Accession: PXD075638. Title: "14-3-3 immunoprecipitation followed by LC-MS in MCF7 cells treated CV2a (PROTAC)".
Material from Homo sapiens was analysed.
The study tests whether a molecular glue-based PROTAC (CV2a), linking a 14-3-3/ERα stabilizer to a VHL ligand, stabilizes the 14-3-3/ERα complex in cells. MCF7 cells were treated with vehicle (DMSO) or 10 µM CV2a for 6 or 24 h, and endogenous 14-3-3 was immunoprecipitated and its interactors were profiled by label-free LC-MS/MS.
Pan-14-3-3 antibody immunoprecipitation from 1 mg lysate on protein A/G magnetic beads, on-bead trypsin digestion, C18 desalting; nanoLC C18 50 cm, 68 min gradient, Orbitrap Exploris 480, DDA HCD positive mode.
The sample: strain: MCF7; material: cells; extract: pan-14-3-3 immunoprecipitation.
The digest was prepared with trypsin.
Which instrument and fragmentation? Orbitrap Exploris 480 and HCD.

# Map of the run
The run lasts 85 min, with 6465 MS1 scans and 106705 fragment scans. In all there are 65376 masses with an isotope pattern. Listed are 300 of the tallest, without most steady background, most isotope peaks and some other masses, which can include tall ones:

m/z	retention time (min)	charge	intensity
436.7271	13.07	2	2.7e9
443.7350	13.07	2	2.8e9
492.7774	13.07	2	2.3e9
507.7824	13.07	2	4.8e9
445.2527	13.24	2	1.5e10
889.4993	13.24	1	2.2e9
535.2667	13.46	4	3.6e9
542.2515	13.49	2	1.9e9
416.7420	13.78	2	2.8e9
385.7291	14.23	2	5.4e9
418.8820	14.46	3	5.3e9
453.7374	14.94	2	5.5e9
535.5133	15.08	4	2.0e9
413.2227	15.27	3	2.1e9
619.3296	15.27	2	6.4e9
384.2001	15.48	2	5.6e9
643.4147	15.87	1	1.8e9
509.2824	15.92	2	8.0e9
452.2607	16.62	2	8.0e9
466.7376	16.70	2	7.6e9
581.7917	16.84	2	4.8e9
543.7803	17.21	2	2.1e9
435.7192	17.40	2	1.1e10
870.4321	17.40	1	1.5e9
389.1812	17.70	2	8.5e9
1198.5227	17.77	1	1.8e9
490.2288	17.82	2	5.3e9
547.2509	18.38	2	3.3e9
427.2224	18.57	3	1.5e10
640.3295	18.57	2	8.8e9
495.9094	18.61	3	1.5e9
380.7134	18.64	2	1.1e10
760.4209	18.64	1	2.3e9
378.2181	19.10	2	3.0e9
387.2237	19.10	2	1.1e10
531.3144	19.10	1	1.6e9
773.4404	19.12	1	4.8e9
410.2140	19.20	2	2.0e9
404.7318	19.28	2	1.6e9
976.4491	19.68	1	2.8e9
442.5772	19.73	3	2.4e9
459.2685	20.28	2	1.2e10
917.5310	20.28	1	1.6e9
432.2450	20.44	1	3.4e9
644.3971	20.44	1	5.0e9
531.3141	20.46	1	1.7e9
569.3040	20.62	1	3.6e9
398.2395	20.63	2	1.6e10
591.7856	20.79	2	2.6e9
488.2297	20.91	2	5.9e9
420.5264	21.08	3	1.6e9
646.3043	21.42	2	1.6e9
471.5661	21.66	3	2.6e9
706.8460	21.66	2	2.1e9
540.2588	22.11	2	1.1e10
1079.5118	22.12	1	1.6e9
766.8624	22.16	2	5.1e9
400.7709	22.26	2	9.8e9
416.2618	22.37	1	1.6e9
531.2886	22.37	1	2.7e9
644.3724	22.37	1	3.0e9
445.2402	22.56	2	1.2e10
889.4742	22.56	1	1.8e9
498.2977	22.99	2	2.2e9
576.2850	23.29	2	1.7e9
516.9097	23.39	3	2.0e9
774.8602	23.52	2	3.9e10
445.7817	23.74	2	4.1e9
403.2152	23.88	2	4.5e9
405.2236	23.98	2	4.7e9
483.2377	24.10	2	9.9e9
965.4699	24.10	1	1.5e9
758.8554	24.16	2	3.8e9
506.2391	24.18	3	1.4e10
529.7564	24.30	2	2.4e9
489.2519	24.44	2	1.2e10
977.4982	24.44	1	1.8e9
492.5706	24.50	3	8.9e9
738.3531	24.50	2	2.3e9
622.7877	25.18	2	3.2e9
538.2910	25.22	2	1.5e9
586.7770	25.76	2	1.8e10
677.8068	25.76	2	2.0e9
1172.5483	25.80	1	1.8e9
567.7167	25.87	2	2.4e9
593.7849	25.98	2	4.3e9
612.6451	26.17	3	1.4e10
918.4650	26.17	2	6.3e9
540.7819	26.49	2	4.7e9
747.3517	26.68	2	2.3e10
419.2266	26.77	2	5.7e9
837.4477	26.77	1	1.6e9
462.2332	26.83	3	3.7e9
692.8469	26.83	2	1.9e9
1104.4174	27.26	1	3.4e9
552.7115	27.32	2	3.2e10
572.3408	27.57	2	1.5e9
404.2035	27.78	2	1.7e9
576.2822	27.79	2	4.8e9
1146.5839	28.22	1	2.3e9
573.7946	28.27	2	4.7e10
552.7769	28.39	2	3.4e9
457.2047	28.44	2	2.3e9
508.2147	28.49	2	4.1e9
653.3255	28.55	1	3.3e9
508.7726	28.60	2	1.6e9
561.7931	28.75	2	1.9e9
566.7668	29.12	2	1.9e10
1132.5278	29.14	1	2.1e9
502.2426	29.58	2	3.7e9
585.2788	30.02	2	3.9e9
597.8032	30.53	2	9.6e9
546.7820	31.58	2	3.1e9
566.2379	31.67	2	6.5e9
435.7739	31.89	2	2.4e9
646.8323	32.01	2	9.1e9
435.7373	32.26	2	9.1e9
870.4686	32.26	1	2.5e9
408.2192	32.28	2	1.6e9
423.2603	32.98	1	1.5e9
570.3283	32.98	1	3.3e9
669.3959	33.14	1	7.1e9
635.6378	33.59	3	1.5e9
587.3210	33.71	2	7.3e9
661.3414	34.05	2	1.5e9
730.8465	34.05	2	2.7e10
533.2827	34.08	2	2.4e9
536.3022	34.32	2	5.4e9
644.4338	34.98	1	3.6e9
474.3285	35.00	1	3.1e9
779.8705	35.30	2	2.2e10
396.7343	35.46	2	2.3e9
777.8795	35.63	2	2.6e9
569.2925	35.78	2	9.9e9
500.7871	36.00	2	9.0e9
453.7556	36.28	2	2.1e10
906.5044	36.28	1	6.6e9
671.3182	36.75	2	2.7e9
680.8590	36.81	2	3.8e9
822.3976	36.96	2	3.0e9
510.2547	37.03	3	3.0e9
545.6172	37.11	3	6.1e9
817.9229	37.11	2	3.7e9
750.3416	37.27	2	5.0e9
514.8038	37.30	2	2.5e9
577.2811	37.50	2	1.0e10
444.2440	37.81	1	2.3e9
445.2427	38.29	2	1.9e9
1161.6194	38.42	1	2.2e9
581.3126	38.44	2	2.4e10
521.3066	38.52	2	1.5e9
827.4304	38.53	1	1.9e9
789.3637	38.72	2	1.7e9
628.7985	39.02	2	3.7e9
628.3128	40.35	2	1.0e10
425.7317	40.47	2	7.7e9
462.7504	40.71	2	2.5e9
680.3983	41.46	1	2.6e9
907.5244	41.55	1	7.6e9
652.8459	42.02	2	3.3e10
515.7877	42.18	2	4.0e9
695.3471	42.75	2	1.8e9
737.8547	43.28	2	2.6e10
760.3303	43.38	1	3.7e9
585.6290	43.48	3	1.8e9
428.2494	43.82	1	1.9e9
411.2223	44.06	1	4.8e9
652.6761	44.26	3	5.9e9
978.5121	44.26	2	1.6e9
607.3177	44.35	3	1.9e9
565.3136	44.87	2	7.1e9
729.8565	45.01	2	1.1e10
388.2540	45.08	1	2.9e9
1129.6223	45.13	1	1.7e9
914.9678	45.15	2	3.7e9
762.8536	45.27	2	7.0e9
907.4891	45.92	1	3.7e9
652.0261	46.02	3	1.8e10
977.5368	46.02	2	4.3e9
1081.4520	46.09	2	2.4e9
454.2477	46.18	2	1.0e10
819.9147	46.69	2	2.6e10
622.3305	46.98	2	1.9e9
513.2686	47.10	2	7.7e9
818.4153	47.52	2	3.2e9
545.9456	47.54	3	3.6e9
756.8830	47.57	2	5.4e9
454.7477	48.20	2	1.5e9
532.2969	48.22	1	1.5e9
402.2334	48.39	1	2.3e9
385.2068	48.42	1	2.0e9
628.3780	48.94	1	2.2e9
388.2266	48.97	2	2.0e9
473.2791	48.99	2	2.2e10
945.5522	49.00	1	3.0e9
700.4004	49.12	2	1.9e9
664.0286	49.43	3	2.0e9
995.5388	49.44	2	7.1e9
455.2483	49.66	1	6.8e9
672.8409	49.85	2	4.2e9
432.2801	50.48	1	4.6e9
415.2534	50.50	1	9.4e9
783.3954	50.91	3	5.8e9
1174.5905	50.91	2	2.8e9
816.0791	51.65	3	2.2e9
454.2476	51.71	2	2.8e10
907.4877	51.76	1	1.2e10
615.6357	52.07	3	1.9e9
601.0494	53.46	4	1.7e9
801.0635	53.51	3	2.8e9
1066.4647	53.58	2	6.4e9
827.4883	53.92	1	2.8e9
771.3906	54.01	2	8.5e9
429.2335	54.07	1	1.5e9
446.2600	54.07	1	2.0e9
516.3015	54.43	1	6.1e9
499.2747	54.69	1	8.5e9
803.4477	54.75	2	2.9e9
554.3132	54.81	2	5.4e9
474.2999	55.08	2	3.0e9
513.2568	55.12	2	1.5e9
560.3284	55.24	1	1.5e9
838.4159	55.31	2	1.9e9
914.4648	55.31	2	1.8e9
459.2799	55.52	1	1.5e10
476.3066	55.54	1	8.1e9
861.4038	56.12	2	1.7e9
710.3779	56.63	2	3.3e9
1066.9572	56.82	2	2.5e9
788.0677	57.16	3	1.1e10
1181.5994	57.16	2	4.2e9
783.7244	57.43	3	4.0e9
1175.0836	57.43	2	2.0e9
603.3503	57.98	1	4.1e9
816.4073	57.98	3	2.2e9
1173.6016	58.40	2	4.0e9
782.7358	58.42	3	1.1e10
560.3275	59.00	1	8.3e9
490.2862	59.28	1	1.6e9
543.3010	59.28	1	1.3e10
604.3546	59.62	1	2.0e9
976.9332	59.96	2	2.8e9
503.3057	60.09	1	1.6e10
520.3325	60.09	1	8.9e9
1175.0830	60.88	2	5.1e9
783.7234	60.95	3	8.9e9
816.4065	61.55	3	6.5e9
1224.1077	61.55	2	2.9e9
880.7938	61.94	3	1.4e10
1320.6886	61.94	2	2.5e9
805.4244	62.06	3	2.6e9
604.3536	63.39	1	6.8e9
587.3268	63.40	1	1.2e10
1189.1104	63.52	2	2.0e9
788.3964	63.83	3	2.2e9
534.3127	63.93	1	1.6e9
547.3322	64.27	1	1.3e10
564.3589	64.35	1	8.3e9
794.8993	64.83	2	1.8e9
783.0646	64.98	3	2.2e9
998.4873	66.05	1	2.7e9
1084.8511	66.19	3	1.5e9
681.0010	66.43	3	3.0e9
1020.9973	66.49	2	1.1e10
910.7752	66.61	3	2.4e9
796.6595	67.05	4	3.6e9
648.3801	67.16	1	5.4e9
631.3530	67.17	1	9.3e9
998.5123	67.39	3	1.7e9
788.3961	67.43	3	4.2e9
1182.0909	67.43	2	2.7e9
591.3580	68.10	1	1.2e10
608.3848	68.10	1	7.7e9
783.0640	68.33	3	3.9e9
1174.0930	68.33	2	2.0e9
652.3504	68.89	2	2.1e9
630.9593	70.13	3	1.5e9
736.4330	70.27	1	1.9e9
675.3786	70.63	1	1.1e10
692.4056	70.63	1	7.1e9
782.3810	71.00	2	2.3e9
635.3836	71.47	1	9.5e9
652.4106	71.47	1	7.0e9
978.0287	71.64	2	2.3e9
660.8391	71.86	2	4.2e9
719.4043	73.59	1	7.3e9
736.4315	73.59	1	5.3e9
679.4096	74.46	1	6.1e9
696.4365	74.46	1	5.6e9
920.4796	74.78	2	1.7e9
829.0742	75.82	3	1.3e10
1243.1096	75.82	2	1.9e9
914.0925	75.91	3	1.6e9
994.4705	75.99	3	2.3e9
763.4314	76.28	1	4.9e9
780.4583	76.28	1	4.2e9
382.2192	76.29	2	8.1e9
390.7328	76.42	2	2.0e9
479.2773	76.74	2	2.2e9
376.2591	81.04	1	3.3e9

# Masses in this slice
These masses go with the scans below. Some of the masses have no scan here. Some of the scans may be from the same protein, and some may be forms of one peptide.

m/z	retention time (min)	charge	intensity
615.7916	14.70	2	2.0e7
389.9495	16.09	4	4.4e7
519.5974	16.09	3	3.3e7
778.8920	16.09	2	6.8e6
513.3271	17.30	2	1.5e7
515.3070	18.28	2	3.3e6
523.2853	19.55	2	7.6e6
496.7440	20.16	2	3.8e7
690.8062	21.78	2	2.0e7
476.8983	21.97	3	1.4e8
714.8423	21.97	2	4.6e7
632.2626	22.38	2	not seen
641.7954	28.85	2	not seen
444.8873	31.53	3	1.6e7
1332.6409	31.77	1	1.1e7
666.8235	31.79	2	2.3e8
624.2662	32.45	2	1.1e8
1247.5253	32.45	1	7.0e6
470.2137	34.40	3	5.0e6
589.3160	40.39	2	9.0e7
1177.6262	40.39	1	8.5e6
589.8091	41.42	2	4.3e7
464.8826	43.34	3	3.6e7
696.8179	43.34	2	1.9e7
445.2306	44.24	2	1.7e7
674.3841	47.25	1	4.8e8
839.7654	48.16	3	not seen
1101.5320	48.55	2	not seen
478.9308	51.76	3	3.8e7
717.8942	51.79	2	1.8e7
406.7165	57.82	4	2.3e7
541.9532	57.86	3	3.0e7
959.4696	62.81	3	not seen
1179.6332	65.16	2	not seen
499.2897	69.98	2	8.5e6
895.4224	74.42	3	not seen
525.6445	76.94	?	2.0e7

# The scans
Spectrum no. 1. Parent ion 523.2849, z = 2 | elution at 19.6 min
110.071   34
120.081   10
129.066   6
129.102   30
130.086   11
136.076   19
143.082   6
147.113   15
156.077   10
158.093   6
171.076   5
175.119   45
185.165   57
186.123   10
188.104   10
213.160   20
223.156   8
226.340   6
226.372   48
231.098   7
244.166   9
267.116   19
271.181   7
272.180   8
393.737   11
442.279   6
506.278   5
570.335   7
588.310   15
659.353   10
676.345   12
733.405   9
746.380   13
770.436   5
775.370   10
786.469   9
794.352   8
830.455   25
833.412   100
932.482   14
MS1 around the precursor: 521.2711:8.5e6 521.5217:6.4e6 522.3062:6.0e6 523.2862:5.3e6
First choice: IVSSAGQLDR 99%
Source protein: Dedicator of cytokinesis protein 6 (DOCK6, Q96HP0)
Ion assignments:
175.119: y1 +R
588.310: y5
659.353: y6 +A
746.380: y7 +S
833.412: y8 +S
932.482: y9 +V
213.160: b2 +IV
158.093: y1-NH3
185.165: a2
129.066: internal-AG

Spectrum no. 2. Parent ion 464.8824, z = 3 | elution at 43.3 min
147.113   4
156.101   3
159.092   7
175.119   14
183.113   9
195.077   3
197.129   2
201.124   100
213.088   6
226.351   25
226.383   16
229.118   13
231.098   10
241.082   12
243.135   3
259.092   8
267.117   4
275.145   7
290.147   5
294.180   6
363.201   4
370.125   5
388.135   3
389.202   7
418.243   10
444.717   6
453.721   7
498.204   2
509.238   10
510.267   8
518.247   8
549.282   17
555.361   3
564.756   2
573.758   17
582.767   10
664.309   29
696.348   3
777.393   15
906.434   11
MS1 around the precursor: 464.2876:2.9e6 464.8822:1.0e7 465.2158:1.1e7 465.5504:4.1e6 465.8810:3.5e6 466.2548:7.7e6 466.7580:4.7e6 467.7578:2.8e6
First choice: DLEEELDMKDR 99%
Source protein: Unconventional myosin-Vc (MYO5C, Q9NQX4)
Ion assignments:
175.119: y1 +R
290.147: y2 +D
418.243: y3 +K
549.282: y4 +M
275.145: y4^2
664.309: y5 +D
777.393: y6 +L
389.202: y6^2
906.434: y7 +E
453.721: y7^2
518.247: y8^2 +E
582.767: y9^2 +E
229.118: b2 +DL
444.717: y7-H2O^2
509.238: y8-H2O^2
573.758: y9-H2O^2
201.124: a2
231.098: internal-EE-CO
241.082: internal-EE-H2O
243.135: internal-LE
259.092: internal-EE
370.125: internal-EEE-H2O
388.135: internal-EEE

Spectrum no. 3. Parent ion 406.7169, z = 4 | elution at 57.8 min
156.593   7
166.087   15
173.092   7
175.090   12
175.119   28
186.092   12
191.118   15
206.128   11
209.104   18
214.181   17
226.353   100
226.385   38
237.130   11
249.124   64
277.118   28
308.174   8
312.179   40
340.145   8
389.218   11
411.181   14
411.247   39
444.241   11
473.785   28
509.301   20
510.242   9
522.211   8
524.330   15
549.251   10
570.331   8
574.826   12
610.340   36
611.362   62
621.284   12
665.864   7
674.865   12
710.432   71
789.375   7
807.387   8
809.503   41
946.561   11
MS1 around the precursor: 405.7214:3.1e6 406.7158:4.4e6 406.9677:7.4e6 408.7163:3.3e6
First choice: GAFEAMAHVVSLVHR 99%
Source protein: Dedicator of cytokinesis protein 6 (DOCK6, Q96HP0)
Ion assignments:
175.119: y1 +R
312.179: y2 +H
156.593: y2^2
411.247: y3 +V
206.128: y3^2
524.330: y4 +L
611.362: y5 +S
710.432: y6 +V
809.503: y7 +V
946.561: y8 +H
473.785: y8^2
509.301: y9^2 +A
574.826: y10^2 +M
610.340: y11^2 +A
674.865: y12^2 +E
665.864: y12-H2O^2
209.104: internal-AH
249.124: internal-FE-CO
277.118: internal-FE
308.174: internal-AHV
340.145: internal-MAH
411.181: internal-AMAH

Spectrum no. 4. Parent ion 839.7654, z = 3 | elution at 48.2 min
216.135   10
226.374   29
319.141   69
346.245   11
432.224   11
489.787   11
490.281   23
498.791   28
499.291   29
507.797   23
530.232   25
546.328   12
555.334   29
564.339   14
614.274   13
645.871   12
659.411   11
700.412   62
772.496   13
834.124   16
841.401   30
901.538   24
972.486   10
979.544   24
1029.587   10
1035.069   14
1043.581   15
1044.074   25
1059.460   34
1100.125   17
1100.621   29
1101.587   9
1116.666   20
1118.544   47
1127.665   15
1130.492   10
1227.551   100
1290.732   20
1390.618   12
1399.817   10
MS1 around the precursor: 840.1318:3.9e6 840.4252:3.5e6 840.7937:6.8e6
First choice: QHRPPALLTLYPAPDEDEAVER 60%
Source protein: Dedicator of cytokinesis protein 6 (DOCK6, Q96HP0), if the peptide is right
Ion assignments:
1059.460: y9
530.232: y9^2
1130.492: y10 +A
1227.551: y11 +P
614.274: y11^2
1390.618: y12 +Y
507.797: b9^2
1127.665: b10 +L
564.339: b10^2
1290.732: b11 +Y
645.871: b11^2
498.791: b9-H2O^2
555.334: b10-H2O^2
499.291: b9-H2O^2 M+1

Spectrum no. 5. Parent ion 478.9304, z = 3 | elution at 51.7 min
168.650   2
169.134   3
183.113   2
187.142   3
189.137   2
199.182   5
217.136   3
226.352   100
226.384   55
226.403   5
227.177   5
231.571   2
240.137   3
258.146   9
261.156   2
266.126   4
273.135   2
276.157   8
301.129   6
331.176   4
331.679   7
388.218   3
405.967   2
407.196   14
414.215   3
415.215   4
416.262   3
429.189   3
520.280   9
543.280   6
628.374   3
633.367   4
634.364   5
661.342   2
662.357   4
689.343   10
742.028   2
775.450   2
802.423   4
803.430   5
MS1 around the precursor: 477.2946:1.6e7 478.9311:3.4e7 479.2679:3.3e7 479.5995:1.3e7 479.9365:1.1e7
First choice: IYHQFIIIMEK 99%
Source protein: Unconventional myosin-Vc (MYO5C, Q9NQX4)
Ion assignments:
276.157: y2 +EK
407.196: y3 +M
520.280: y4 +I
633.367: y5 +I
414.215: b3 +IYH
689.343: b5 +QF
802.423: b6 +I
258.146: y2-H2O
661.342: a5

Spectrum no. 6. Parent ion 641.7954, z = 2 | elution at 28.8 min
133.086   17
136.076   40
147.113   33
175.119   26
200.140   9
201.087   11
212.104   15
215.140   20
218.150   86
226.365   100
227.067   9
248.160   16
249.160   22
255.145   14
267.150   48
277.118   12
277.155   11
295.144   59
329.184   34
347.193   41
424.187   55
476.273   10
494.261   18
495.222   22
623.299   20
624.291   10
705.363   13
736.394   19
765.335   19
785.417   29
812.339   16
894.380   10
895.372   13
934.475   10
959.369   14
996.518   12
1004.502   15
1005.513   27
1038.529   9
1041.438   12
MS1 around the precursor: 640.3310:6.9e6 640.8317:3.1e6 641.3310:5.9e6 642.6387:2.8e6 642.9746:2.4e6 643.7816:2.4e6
First choice: EDSSQLM[Oxidation]LDTK 90%
Source protein: Unconventional myosin-Vc (MYO5C, Q9NQX4)
Ion assignments:
147.113: y1 +K
248.160: y2 +T
476.273: y4 +LD
623.299: y5 +M[Oxidation]
736.394: y6 +L
1038.529: y9 +SSQ
227.067: b2-H2O

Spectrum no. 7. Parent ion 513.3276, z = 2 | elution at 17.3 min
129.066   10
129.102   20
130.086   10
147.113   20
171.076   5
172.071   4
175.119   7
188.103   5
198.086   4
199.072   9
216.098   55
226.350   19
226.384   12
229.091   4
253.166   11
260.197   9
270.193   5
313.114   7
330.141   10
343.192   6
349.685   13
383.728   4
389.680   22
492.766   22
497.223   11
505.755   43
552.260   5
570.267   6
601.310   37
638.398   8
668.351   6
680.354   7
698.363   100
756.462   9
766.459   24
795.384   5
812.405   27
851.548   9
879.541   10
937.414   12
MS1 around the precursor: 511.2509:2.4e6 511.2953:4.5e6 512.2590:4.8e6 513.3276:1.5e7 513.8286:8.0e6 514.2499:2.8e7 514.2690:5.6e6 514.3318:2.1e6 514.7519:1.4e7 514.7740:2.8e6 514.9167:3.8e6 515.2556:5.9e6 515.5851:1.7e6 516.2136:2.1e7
First choice: LRPVTAQLK 98%
Source protein: Dedicator of cytokinesis protein 6 (DOCK6, Q96HP0)
Ion assignments:
147.113: y1 +K
260.197: y2 +L
756.462: y7
270.193: b2 +LR
638.398: b6
766.459: b7 +Q
383.728: b7^2
879.541: b8 +L
129.102: y1-H2O
130.086: y1-NH3
253.166: b2-NH3
851.548: a8

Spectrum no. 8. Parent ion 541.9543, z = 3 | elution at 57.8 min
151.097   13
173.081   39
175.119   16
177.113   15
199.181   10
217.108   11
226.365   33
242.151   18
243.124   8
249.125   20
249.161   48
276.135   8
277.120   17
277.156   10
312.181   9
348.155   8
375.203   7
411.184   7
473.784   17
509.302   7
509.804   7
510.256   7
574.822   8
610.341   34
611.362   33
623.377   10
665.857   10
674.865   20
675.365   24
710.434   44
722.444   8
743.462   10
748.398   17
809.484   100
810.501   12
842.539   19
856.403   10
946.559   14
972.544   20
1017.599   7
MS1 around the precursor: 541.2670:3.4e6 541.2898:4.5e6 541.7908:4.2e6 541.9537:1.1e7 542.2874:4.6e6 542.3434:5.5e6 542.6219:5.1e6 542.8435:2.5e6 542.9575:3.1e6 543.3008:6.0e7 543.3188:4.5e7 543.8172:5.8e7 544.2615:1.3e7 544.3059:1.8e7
The same neutral mass as scan 3, in a different charge state and at about the same time. Shared peaks include scan 3's y5, y6, y8, y8^2, y9^2, y10^2, y11^2 and y12^2.
First choice: GAFEAMAHVVSLVHR 99%
Source protein: Dedicator of cytokinesis protein 6 (DOCK6, Q96HP0)
Ion assignments:
175.119: y1 +R
312.181: y2 +H
611.362: y5 +SLV
710.434: y6 +V
946.559: y8 +HV
473.784: y8^2
1017.599: y9 +A
509.302: y9^2
574.822: y10^2 +M
610.341: y11^2 +A
674.865: y12^2 +E
748.398: y13^2 +F
276.135: b3 +GAF
665.857: y12-H2O^2
249.125: internal-FE-CO
277.120: internal-FE
348.155: internal-AFE
411.184: internal-AMAH
509.804: y9^2 M+1
675.365: y12^2 M+1

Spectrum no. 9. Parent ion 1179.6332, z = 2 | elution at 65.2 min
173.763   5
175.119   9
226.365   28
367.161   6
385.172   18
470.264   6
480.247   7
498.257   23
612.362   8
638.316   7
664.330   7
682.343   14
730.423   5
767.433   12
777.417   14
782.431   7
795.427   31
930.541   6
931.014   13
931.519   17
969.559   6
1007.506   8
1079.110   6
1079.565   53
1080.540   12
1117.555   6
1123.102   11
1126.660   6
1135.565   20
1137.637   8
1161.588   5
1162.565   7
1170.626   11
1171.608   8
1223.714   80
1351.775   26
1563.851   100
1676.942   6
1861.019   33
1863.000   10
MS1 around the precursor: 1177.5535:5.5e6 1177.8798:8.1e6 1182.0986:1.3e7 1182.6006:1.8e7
First choice: LPGTEPSLPDGAPPVTVQAATLAR 90%
Source protein: Dedicator of cytokinesis protein 6 (DOCK6, Q96HP0)
Ion assignments:
175.119: y1 +R
730.423: y7
930.541: y9 +TV
1126.660: y11 +PV
1223.714: y12 +P
612.362: y12^2
1351.775: y14 +GA
1563.851: y16 +PD
782.431: y16^2
1676.942: y17 +L
1861.019: y19 +PS
931.014: y19^2
1123.102: y23^2
498.257: b5
682.343: b7 +PS
795.427: b8 +L
1007.506: b10 +PD
1135.565: b12 +GA
480.247: b5-H2O
664.330: b7-H2O
777.417: b8-H2O
1117.555: b12-H2O
470.264: a5
767.433: a8
1170.626: prec-H2O^2
385.172: internal-PGTE
931.519: y19^2 M+1

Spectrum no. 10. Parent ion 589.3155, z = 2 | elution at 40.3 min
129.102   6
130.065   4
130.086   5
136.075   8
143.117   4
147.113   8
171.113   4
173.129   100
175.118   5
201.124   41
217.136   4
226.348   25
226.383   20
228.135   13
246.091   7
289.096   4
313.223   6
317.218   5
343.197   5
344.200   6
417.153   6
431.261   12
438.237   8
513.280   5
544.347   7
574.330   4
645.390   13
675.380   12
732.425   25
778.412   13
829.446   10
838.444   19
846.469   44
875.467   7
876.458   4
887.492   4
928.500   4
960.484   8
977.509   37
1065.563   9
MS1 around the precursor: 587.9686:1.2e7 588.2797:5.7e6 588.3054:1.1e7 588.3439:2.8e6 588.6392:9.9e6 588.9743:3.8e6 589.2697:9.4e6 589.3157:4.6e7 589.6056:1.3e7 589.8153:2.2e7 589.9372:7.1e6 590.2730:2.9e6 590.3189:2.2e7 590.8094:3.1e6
First choice: SLMNSTINGIK 99%
Source protein: Unconventional myosin-Vc (MYO5C, Q9NQX4)
Ion assignments:
147.113: y1 +K
317.218: y3 +GI
431.261: y4 +N
544.347: y5 +I
645.390: y6 +T
732.425: y7 +S
846.469: y8 +N
977.509: y9 +M
201.124: b2 +SL
129.102: y1-H2O
130.086: y1-NH3
829.446: y8-NH3
960.484: y9-NH3
173.129: a2
143.117: internal-GI-CO
171.113: internal-GI
228.135: internal-IN
246.091: internal-MN

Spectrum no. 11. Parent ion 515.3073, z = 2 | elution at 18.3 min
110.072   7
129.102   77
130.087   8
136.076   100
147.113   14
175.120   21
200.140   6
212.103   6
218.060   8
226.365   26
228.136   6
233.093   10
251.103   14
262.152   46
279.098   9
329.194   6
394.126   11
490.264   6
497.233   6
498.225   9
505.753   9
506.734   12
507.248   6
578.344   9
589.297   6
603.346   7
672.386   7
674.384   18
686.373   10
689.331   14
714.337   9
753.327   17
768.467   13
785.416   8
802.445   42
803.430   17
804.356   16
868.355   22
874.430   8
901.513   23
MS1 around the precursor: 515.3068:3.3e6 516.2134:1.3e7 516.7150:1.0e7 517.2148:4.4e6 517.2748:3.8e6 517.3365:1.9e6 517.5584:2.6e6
First choice: KVQALLN[Deamidated]SR 99%
Source protein: Unconventional myosin-Vc (MYO5C, Q9NQX4)
Ion assignments:
175.120: y1 +R
262.152: y2 +S
490.264: y4 +LN[Deamidated]
603.346: y5 +L
674.384: y6 +A
802.445: y7 +Q
901.513: y8 +V
768.467: b7
785.416: y7-NH3

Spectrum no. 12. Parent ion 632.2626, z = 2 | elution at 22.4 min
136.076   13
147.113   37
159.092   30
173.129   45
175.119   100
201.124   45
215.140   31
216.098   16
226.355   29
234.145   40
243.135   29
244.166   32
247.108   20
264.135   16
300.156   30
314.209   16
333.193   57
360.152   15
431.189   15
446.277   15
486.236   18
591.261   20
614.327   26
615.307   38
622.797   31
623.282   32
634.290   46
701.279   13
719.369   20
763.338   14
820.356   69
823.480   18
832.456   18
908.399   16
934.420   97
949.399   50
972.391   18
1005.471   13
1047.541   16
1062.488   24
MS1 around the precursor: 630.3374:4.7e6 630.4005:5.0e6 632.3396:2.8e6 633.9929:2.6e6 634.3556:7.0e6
First choice: QYSGEEEFM[Oxidation]K 60%
Source protein: Unconventional myosin-Vc (MYO5C, Q9NQX4), if the peptide is right
Ion assignments:
147.113: y1 +K
972.391: y8
908.399: y8-CH4SO
264.135: a2
136.076: immonium Y
Another precursor seems to contribute: SLLEGEGSSGGGGR [z=2] - y1 175.119, b2 201.124, b3 314.209, y8 634.290, y9 763.338, y10 820.356, y11 949.399, y12 1062.488

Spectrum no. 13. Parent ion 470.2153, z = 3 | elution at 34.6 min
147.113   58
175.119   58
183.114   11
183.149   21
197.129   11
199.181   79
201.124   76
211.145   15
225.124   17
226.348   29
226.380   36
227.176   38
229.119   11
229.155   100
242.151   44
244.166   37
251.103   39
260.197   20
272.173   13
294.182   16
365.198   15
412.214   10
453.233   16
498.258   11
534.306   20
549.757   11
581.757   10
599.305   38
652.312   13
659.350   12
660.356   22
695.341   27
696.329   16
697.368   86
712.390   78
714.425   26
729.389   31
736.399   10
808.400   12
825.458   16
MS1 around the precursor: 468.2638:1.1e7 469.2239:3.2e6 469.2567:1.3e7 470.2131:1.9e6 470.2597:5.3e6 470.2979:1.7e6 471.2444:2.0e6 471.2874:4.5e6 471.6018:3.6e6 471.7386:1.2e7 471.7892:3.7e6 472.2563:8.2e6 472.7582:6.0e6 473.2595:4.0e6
First choice: DLEEELDM[Oxidation]KDR 60%
Source protein: Unconventional myosin-Vc (MYO5C, Q9NQX4), if the peptide is right
Ion assignments:
175.119: y1 +R
229.119: b2 +DL
729.389: y6-CH4SO
581.757: y9-H2O^2
201.124: a2

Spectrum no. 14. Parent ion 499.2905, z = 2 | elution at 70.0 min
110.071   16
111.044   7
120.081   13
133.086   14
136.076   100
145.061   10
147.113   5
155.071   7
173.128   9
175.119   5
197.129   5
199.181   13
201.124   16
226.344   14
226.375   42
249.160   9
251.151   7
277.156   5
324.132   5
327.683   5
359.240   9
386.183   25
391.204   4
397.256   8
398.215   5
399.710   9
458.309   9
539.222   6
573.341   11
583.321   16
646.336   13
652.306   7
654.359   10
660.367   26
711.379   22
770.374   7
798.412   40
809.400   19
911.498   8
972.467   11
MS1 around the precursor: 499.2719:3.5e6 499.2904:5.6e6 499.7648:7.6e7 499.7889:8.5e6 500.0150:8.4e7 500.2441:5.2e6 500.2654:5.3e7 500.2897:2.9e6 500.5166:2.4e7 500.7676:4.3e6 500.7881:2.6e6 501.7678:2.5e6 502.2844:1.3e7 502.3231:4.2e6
First choice: [Gln->pyro-Glu]-QILSDVAIR 90%
Source protein: Unconventional myosin-Vc (MYO5C, Q9NQX4)
Ion assignments:
175.119: y1 +R
359.240: y3 +AI
458.309: y4 +V
573.341: y5 +D
660.367: y6 +S
197.129: a2

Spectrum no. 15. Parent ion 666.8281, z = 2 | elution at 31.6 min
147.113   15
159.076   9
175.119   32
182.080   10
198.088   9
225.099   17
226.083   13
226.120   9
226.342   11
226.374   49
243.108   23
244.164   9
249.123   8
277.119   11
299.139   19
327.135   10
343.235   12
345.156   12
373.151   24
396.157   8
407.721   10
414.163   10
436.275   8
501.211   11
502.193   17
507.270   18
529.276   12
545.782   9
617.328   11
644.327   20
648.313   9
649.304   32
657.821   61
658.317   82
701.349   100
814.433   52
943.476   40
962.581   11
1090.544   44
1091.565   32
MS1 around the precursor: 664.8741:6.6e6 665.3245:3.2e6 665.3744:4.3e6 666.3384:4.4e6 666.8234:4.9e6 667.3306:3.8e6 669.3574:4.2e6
First choice: QNFEIGHNFAR 99%
Source protein: Dedicator of cytokinesis protein 6 (DOCK6, Q96HP0)
Ion assignments:
175.119: y1 +R
507.270: y4 +NFA
644.327: y5 +H
701.349: y6 +G
814.433: y7 +I
407.721: y7^2
943.476: y8 +E
1090.544: y9 +F
243.108: b2 +QN
225.099: b2-H2O
226.083: b2-NH3
373.151: b3-NH3
501.211: b4-H2O
502.193: b4-NH3
657.821: prec-H2O^2
658.317: prec-NH3^2
249.123: internal-FE-CO
277.119: internal-FE

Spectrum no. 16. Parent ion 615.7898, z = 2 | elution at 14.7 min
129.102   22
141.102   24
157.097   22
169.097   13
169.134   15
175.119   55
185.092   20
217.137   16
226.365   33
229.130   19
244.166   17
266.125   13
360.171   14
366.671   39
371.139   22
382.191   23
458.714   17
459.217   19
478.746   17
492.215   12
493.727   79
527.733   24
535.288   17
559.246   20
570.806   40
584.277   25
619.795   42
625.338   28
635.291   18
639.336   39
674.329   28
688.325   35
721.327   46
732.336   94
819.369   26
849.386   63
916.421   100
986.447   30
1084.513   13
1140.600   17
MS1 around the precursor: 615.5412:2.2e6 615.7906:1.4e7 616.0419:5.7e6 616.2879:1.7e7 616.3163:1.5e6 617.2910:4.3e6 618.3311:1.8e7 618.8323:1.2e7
First choice: IMHQSSGWER 99%
Source protein: Dedicator of cytokinesis protein 6 (DOCK6, Q96HP0)
Ion assignments:
175.119: y1 +R
721.327: y6
849.386: y7 +Q
986.447: y8 +H
493.727: y8^2
559.246: y9^2 +M
382.191: b3 +IMH
217.137: a2

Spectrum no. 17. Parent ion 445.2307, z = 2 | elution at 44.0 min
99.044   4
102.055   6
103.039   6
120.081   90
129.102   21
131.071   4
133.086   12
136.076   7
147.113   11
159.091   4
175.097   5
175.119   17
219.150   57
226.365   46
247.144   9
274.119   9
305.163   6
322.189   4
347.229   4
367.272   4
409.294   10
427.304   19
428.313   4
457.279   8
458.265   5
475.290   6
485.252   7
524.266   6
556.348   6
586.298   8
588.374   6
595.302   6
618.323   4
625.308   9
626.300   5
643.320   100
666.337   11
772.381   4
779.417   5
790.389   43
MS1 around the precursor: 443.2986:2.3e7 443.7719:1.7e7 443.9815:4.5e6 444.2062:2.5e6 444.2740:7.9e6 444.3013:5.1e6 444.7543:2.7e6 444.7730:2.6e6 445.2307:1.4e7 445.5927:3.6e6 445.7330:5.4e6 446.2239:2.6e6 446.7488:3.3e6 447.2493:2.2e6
First choice: VFGTYFR 99%
Source protein: Dedicator of cytokinesis protein 6 (DOCK6, Q96HP0)
Ion assignments:
175.119: y1 +R
322.189: y2 +F
485.252: y3 +Y
586.298: y4 +T
643.320: y5 +G
790.389: y6 +F
247.144: b2 +VF
305.163: y2-NH3
625.308: y5-H2O
626.300: y5-NH3
772.381: y6-H2O
219.150: a2
120.081: immonium F
136.076: immonium Y
Another precursor seems to contribute: KSQIVIAAWYR [z=3] - b4 457.279, y3 524.266, b5 556.348, y4 595.302, y5 666.337, y6 779.417

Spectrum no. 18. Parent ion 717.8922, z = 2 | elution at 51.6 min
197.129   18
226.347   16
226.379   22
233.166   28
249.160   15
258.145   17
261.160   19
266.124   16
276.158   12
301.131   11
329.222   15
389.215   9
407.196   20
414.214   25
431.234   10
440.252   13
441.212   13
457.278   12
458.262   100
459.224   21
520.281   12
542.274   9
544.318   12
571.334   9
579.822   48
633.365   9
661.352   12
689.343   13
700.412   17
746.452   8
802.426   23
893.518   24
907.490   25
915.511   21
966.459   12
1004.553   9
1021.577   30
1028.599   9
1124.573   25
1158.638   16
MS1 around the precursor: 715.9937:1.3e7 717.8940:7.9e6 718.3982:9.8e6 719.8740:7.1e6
Same neutral mass as scan 5, at another charge and at about the same time. Shared peaks include scan 5's b3, b5, b6, y2, y3, y4 and y5.
First choice: IYHQFIIIMEK 99%
Source protein: Unconventional myosin-Vc (MYO5C, Q9NQX4)
Ion assignments:
276.158: y2 +EK
407.196: y3 +M
520.281: y4 +I
633.365: y5 +I
746.452: y6 +I
893.518: y7 +F
1021.577: y8 +Q
1158.638: y9 +H
579.822: y9^2
661.352: y10^2 +Y
414.214: b3 +IYH
542.274: b4 +Q
689.343: b5 +F
802.426: b6 +I
915.511: b7 +I
458.262: b7^2
1028.599: b8 +I
258.145: y2-H2O
1004.553: y8-NH3
249.160: a2
233.166: internal-FI-CO
261.160: internal-FI
266.124: internal-HQ
301.131: internal-YH

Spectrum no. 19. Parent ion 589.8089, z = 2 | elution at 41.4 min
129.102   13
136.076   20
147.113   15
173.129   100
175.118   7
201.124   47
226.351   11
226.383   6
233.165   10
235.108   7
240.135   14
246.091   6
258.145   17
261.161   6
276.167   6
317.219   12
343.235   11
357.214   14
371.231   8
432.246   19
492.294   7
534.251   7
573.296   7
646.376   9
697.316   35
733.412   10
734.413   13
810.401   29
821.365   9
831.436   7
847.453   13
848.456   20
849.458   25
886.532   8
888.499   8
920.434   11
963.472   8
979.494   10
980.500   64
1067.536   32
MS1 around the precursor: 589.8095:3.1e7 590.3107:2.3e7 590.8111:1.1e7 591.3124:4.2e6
Against scan 10, the neutral mass is about 0.99 Da heavier. Recurring here: scan 10's b2, y1 and y3. Shifted by that mass: scan 10's y4 to 432.246, y6 to 646.376, y7 to 733.412, y8 to 847.453.
First choice: SLMNSTIN[Deamidated]GIK 99%
Source protein: Unconventional myosin-Vc (MYO5C, Q9NQX4)
Ion assignments:
147.113: y1 +K
317.219: y3 +GI
432.246: y4 +N[Deamidated]
646.376: y6 +TI
733.412: y7 +S
847.453: y8 +N
201.124: b2 +SL
129.102: y1-H2O
173.129: a2

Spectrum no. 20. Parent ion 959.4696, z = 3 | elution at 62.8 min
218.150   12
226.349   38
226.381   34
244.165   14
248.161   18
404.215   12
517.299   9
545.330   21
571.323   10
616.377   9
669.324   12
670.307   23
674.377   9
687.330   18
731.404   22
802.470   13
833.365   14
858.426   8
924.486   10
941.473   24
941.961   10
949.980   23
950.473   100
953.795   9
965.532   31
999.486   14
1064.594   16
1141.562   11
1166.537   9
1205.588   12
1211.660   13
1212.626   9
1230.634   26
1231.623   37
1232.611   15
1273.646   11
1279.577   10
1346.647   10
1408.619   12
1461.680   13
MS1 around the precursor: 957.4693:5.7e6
First choice: VGFYGAHFGDLDEQEFVYKEPSITK 99%
Source protein: Dedicator of cytokinesis protein 6 (DOCK6, Q96HP0)
Ion assignments:
248.161: y2 +TK
545.330: y5 +PSI
674.377: y6 +E
802.470: y7 +K
965.532: y8 +Y
1064.594: y9 +V
1211.660: y10 +F
999.486: y17^2
1141.562: y19^2 +HF
1205.588: y21^2 +GA
1279.577: b12
1408.619: b13 +E
833.365: b15^2 +QE
1166.537: b20^2
953.795: prec-NH3^3

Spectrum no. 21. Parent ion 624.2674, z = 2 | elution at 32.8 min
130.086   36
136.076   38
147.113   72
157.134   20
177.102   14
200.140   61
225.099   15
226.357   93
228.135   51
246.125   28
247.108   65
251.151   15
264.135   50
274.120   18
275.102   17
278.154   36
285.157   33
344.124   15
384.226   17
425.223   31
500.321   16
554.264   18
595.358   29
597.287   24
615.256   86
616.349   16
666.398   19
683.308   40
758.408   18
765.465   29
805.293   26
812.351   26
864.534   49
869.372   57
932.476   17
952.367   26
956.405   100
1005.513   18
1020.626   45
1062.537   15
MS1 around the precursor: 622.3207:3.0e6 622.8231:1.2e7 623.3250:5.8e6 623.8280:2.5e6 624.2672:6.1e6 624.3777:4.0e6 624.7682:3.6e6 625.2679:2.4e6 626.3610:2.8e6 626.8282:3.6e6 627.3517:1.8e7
First choice: QYSGEEEFMK 99%
Source protein: Unconventional myosin-Vc (MYO5C, Q9NQX4)
Ion assignments:
147.113: y1 +K
278.154: y2 +M
425.223: y3 +F
554.264: y4 +E
683.308: y5 +E
812.351: y6 +E
869.372: y7 +G
956.405: y8 +S
130.086: y1-NH3
274.120: b2-H2O
275.102: b2-NH3
952.367: b8-H2O
264.135: a2
615.256: prec-H2O^2
136.076: immonium Y

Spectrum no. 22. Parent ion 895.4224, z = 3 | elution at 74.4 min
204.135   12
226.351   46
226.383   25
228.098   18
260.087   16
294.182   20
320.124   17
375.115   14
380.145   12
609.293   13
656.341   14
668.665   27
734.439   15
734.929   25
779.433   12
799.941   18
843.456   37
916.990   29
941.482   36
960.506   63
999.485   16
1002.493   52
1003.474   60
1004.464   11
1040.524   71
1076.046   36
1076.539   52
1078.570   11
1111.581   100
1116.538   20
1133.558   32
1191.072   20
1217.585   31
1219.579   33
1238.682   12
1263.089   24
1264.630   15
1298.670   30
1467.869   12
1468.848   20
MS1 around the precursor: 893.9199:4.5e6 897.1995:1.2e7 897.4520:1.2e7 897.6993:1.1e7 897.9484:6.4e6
First choice: ASSGDDAC[Carbamidomethyl]SFSGFRPATLTVTNFFK selected as M+1 99%
Source protein: Dedicator of cytokinesis protein 6 (DOCK6, Q96HP0)
Ion assignments:
294.182: y2 +FK
656.341: y5 +TNF
1238.682: y11
799.941: y14^2 +GFR
843.456: y15^2 +S
916.990: y16^2 +F
960.506: y17^2 +S
1040.524: y18^2 +C[Carbamidomethyl]
1076.046: y19^2 +A
1133.558: y20^2 +D
1191.072: y21^2 +D
1219.579: y22^2 +G
1263.089: y23^2 +S
228.098: b3-H2O
260.087: internal-SGD
375.115: internal-SGDD
1076.539: y19^2 M+1

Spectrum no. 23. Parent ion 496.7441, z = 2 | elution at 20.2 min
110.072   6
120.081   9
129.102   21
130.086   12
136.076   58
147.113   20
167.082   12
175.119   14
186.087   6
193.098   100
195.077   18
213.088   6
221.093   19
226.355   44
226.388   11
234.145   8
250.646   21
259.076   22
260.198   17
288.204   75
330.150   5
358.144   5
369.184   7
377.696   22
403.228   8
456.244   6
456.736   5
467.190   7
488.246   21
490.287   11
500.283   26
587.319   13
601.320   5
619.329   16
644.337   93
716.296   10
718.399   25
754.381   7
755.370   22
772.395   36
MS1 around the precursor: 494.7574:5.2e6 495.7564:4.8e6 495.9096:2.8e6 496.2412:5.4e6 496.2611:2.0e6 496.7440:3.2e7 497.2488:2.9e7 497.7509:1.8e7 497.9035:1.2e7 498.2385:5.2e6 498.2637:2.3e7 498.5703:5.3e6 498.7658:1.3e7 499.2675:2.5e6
First choice: GYQGSPDLR 99%
Source protein: Dedicator of cytokinesis protein 6 (DOCK6, Q96HP0)
Ion assignments:
175.119: y1 +R
288.204: y2 +L
403.228: y3 +D
500.283: y4 +P
250.646: y4^2
587.319: y5 +S
644.337: y6 +G
772.395: y7 +Q
221.093: b2 +GY
754.381: y7-H2O
755.370: y7-NH3
377.696: y7-H2O^2
193.098: a2
186.087: internal-QG
213.088: internal-PD
136.076: immonium Y

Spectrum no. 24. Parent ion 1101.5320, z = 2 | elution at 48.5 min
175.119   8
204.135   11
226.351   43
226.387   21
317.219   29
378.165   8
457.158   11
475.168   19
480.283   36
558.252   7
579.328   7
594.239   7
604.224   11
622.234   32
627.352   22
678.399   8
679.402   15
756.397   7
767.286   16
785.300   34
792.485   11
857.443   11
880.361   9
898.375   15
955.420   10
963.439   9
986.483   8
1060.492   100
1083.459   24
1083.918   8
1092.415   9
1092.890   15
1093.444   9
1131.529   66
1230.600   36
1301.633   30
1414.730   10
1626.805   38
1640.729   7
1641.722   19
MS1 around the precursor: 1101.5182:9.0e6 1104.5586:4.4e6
First choice: SISSSNPDLAVAPGSVDDEVSR 90%
Source protein: Dedicator of cytokinesis protein 6 (DOCK6, Q96HP0)
Ion assignments:
175.119: y1 +R
963.439: y9
1060.492: y10 +P
1131.529: y11 +A
1230.600: y12 +V
1301.633: y13 +A
1414.730: y14 +L
1626.805: y16 +PD
558.252: b6-H2O

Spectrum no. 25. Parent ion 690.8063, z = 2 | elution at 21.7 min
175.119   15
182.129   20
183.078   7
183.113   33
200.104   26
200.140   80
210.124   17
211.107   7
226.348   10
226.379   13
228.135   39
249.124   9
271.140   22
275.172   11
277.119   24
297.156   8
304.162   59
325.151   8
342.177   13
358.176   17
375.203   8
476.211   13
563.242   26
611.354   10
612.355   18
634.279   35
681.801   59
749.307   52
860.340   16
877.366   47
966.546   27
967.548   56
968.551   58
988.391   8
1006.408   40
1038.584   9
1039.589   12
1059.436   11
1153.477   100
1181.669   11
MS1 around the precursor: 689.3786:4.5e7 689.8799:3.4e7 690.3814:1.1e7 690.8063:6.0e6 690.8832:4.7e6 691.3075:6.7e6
First choice: QVFEQDASGDER 99%
Source protein: Dedicator of cytokinesis protein 6 (DOCK6, Q96HP0)
Ion assignments:
175.119: y1 +R
304.162: y2 +E
476.211: y4 +GD
563.242: y5 +S
634.279: y6 +A
749.307: y7 +D
877.366: y8 +Q
1006.408: y9 +E
1153.477: y10 +F
228.135: b2 +QV
375.203: b3 +F
860.340: y8-NH3
988.391: y9-H2O
210.124: b2-H2O
211.107: b2-NH3
358.176: b3-NH3
1059.436: b10-H2O
200.140: a2
681.801: prec-H2O^2
249.124: internal-FE-CO
277.119: internal-FE

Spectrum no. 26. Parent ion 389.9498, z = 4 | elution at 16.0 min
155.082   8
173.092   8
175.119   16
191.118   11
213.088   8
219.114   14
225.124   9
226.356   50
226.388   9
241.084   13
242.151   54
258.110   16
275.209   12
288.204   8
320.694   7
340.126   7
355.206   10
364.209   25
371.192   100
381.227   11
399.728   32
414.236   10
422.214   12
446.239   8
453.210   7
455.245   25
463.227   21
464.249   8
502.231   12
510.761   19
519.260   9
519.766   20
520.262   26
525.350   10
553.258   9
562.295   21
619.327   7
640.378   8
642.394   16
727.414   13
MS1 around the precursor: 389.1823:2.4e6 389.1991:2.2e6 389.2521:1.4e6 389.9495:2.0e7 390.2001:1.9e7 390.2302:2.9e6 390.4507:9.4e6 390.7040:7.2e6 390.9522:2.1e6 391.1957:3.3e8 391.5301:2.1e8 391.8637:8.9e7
First choice: IQEMQEASDHLKK 99%
Source protein: Unconventional myosin-Vc (MYO5C, Q9NQX4)
Ion assignments:
275.209: y2 +KK
525.350: y4 +HL
640.378: y5 +D
320.694: y5^2
727.414: y6 +S
364.209: y6^2
399.728: y7^2 +A
464.249: y8^2 +E
242.151: b2 +IQ
371.192: b3 +E
502.231: b4 +M
355.206: y6-H2O^2
455.245: y8-H2O^2
519.766: y9-NH3^2
225.124: b2-NH3
258.110: internal-QE
340.126: internal-SDH
453.210: internal-SDHL

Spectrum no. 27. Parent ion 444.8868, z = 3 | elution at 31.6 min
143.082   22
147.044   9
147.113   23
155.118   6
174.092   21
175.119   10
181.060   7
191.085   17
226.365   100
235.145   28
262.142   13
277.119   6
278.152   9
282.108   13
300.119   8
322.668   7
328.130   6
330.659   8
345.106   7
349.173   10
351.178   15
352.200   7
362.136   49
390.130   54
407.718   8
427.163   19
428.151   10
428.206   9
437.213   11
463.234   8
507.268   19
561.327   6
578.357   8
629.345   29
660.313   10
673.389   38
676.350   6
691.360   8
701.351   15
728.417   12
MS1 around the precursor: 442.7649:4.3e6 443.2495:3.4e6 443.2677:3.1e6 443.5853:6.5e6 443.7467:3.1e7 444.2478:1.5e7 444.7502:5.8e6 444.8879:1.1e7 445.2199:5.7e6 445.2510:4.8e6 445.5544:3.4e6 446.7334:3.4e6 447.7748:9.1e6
Same neutral mass as scan 15, in a different charge state and at about the same time. Recurring here: that scan's y1, y4, y6 and y7^2.
First choice: QNFEIGHNFAR 90%
Source protein: Dedicator of cytokinesis protein 6 (DOCK6, Q96HP0)
Ion assignments:
175.119: y1 +R
507.268: y4 +NFA
322.668: y5^2 +H
701.351: y6 +G
351.178: y6^2
407.718: y7^2 +I
463.234: y8-H2O^2

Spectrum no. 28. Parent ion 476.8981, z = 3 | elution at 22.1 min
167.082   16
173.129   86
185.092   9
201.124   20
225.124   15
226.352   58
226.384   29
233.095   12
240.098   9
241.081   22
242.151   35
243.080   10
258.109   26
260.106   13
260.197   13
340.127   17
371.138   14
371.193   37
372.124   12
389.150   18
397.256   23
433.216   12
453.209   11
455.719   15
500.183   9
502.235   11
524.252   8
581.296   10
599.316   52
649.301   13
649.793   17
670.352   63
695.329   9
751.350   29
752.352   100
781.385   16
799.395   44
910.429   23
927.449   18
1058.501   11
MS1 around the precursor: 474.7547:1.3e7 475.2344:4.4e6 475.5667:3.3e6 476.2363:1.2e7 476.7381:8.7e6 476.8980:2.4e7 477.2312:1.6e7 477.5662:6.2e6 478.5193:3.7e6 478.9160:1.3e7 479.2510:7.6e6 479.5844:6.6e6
Relative to scan 26, the neutral mass is about 128.10 Da lighter. Shared peaks include scan 26's b2, b3 and b4. Shifted by that mass: scan 26's y4 to 397.256 (y3 here), y6 to 599.316 (y5 here).
First choice: IQEMQEASDHLK 99%
Source protein: Unconventional myosin-Vc (MYO5C, Q9NQX4)
Ion assignments:
260.197: y2 +LK
397.256: y3 +H
599.316: y5 +SD
670.352: y6 +A
799.395: y7 +E
927.449: y8 +Q
1058.501: y9 +M
242.151: b2 +IQ
371.193: b3 +E
502.235: b4 +M
781.385: y7-H2O
910.429: y8-NH3
455.719: y8-NH3^2
649.301: y11-H2O^2
649.793: y11-NH3^2
225.124: b2-NH3
240.098: internal-QE-H2O
258.109: internal-QE
260.106: internal-MQ
340.127: internal-SDH
371.138: internal-QEM-H2O
389.150: internal-QEM
453.209: internal-SDHL

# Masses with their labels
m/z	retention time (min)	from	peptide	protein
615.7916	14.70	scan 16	IMHQSSGWER	DOCK6
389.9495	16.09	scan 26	IQEMQEASDHLKK	MYO5C
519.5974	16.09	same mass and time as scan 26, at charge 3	IQEMQEASDHLKK	MYO5C
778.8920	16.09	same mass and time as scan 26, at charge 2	IQEMQEASDHLKK	MYO5C
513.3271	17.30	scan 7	LRPVTAQLK	DOCK6
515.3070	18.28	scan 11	KVQALLN[Deamidated]SR	MYO5C
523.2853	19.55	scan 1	IVSSAGQLDR	DOCK6
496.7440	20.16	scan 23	GYQGSPDLR	DOCK6
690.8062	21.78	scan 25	QVFEQDASGDER	DOCK6
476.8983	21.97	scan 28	IQEMQEASDHLK	MYO5C
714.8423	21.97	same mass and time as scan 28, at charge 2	IQEMQEASDHLK	MYO5C
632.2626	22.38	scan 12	QYSGEEEFM[Oxidation]K (uncertain)	MYO5C, if the peptide is right
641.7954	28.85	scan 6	EDSSQLM[Oxidation]LDTK	MYO5C
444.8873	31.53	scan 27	QNFEIGHNFAR	DOCK6
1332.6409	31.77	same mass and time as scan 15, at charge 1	QNFEIGHNFAR	DOCK6
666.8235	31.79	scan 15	QNFEIGHNFAR	DOCK6
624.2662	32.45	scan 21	QYSGEEEFMK	MYO5C
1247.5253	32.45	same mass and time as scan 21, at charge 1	QYSGEEEFMK	MYO5C
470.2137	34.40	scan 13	DLEEELDM[Oxidation]KDR (uncertain)	MYO5C, if the peptide is right
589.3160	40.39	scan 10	SLMNSTINGIK	MYO5C
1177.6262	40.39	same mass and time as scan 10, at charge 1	SLMNSTINGIK	MYO5C
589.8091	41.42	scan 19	SLMNSTIN[Deamidated]GIK	MYO5C
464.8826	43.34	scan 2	DLEEELDMKDR	MYO5C
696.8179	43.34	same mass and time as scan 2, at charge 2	DLEEELDMKDR	MYO5C
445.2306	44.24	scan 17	VFGTYFR	DOCK6
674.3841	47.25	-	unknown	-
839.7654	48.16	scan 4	QHRPPALLTLYPAPDEDEAVER (uncertain)	DOCK6, if the peptide is right
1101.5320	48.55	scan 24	SISSSNPDLAVAPGSVDDEVSR	DOCK6
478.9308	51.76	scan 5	IYHQFIIIMEK	MYO5C
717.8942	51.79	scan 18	IYHQFIIIMEK	MYO5C
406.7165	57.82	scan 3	GAFEAMAHVVSLVHR	DOCK6
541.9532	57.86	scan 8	GAFEAMAHVVSLVHR	DOCK6
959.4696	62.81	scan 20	VGFYGAHFGDLDEQEFVYKEPSITK	DOCK6
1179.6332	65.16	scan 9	LPGTEPSLPDGAPPVTVQAATLAR	DOCK6
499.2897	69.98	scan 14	[Gln->pyro-Glu]-QILSDVAIR	MYO5C
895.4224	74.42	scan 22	ASSGDDAC[Carbamidomethyl]SFSGFRPATLTVTNFFK selected as M+1	DOCK6
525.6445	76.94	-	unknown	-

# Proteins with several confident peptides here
- Scans 1, 3, 7, 8, 9, 15, 16, 17, 20, 22, 23, 24, 25 and 27: 12 peptides of Dedicator of cytokinesis protein 6 (DOCK6, Q96HP0). These scans cover residues 152-163, 404-413, 437-461, 489-497, 803-817, 842-865, 880-901, 1491-1501, 1588-1596 and 1737-1778 of its 2047 residues. Scan 4 may belong here too.
- Scans 2, 5, 6, 10, 11, 14, 18, 19, 21, 26 and 28: 9 peptides of Unconventional myosin-Vc (MYO5C, Q9NQX4). These scans cover residues 1282-1294, 1319-1329, 1418-1428, 1457-1466, 1487-1506 and 1690-1709 of its 1742 residues. Scans 12 and 13 may belong here too.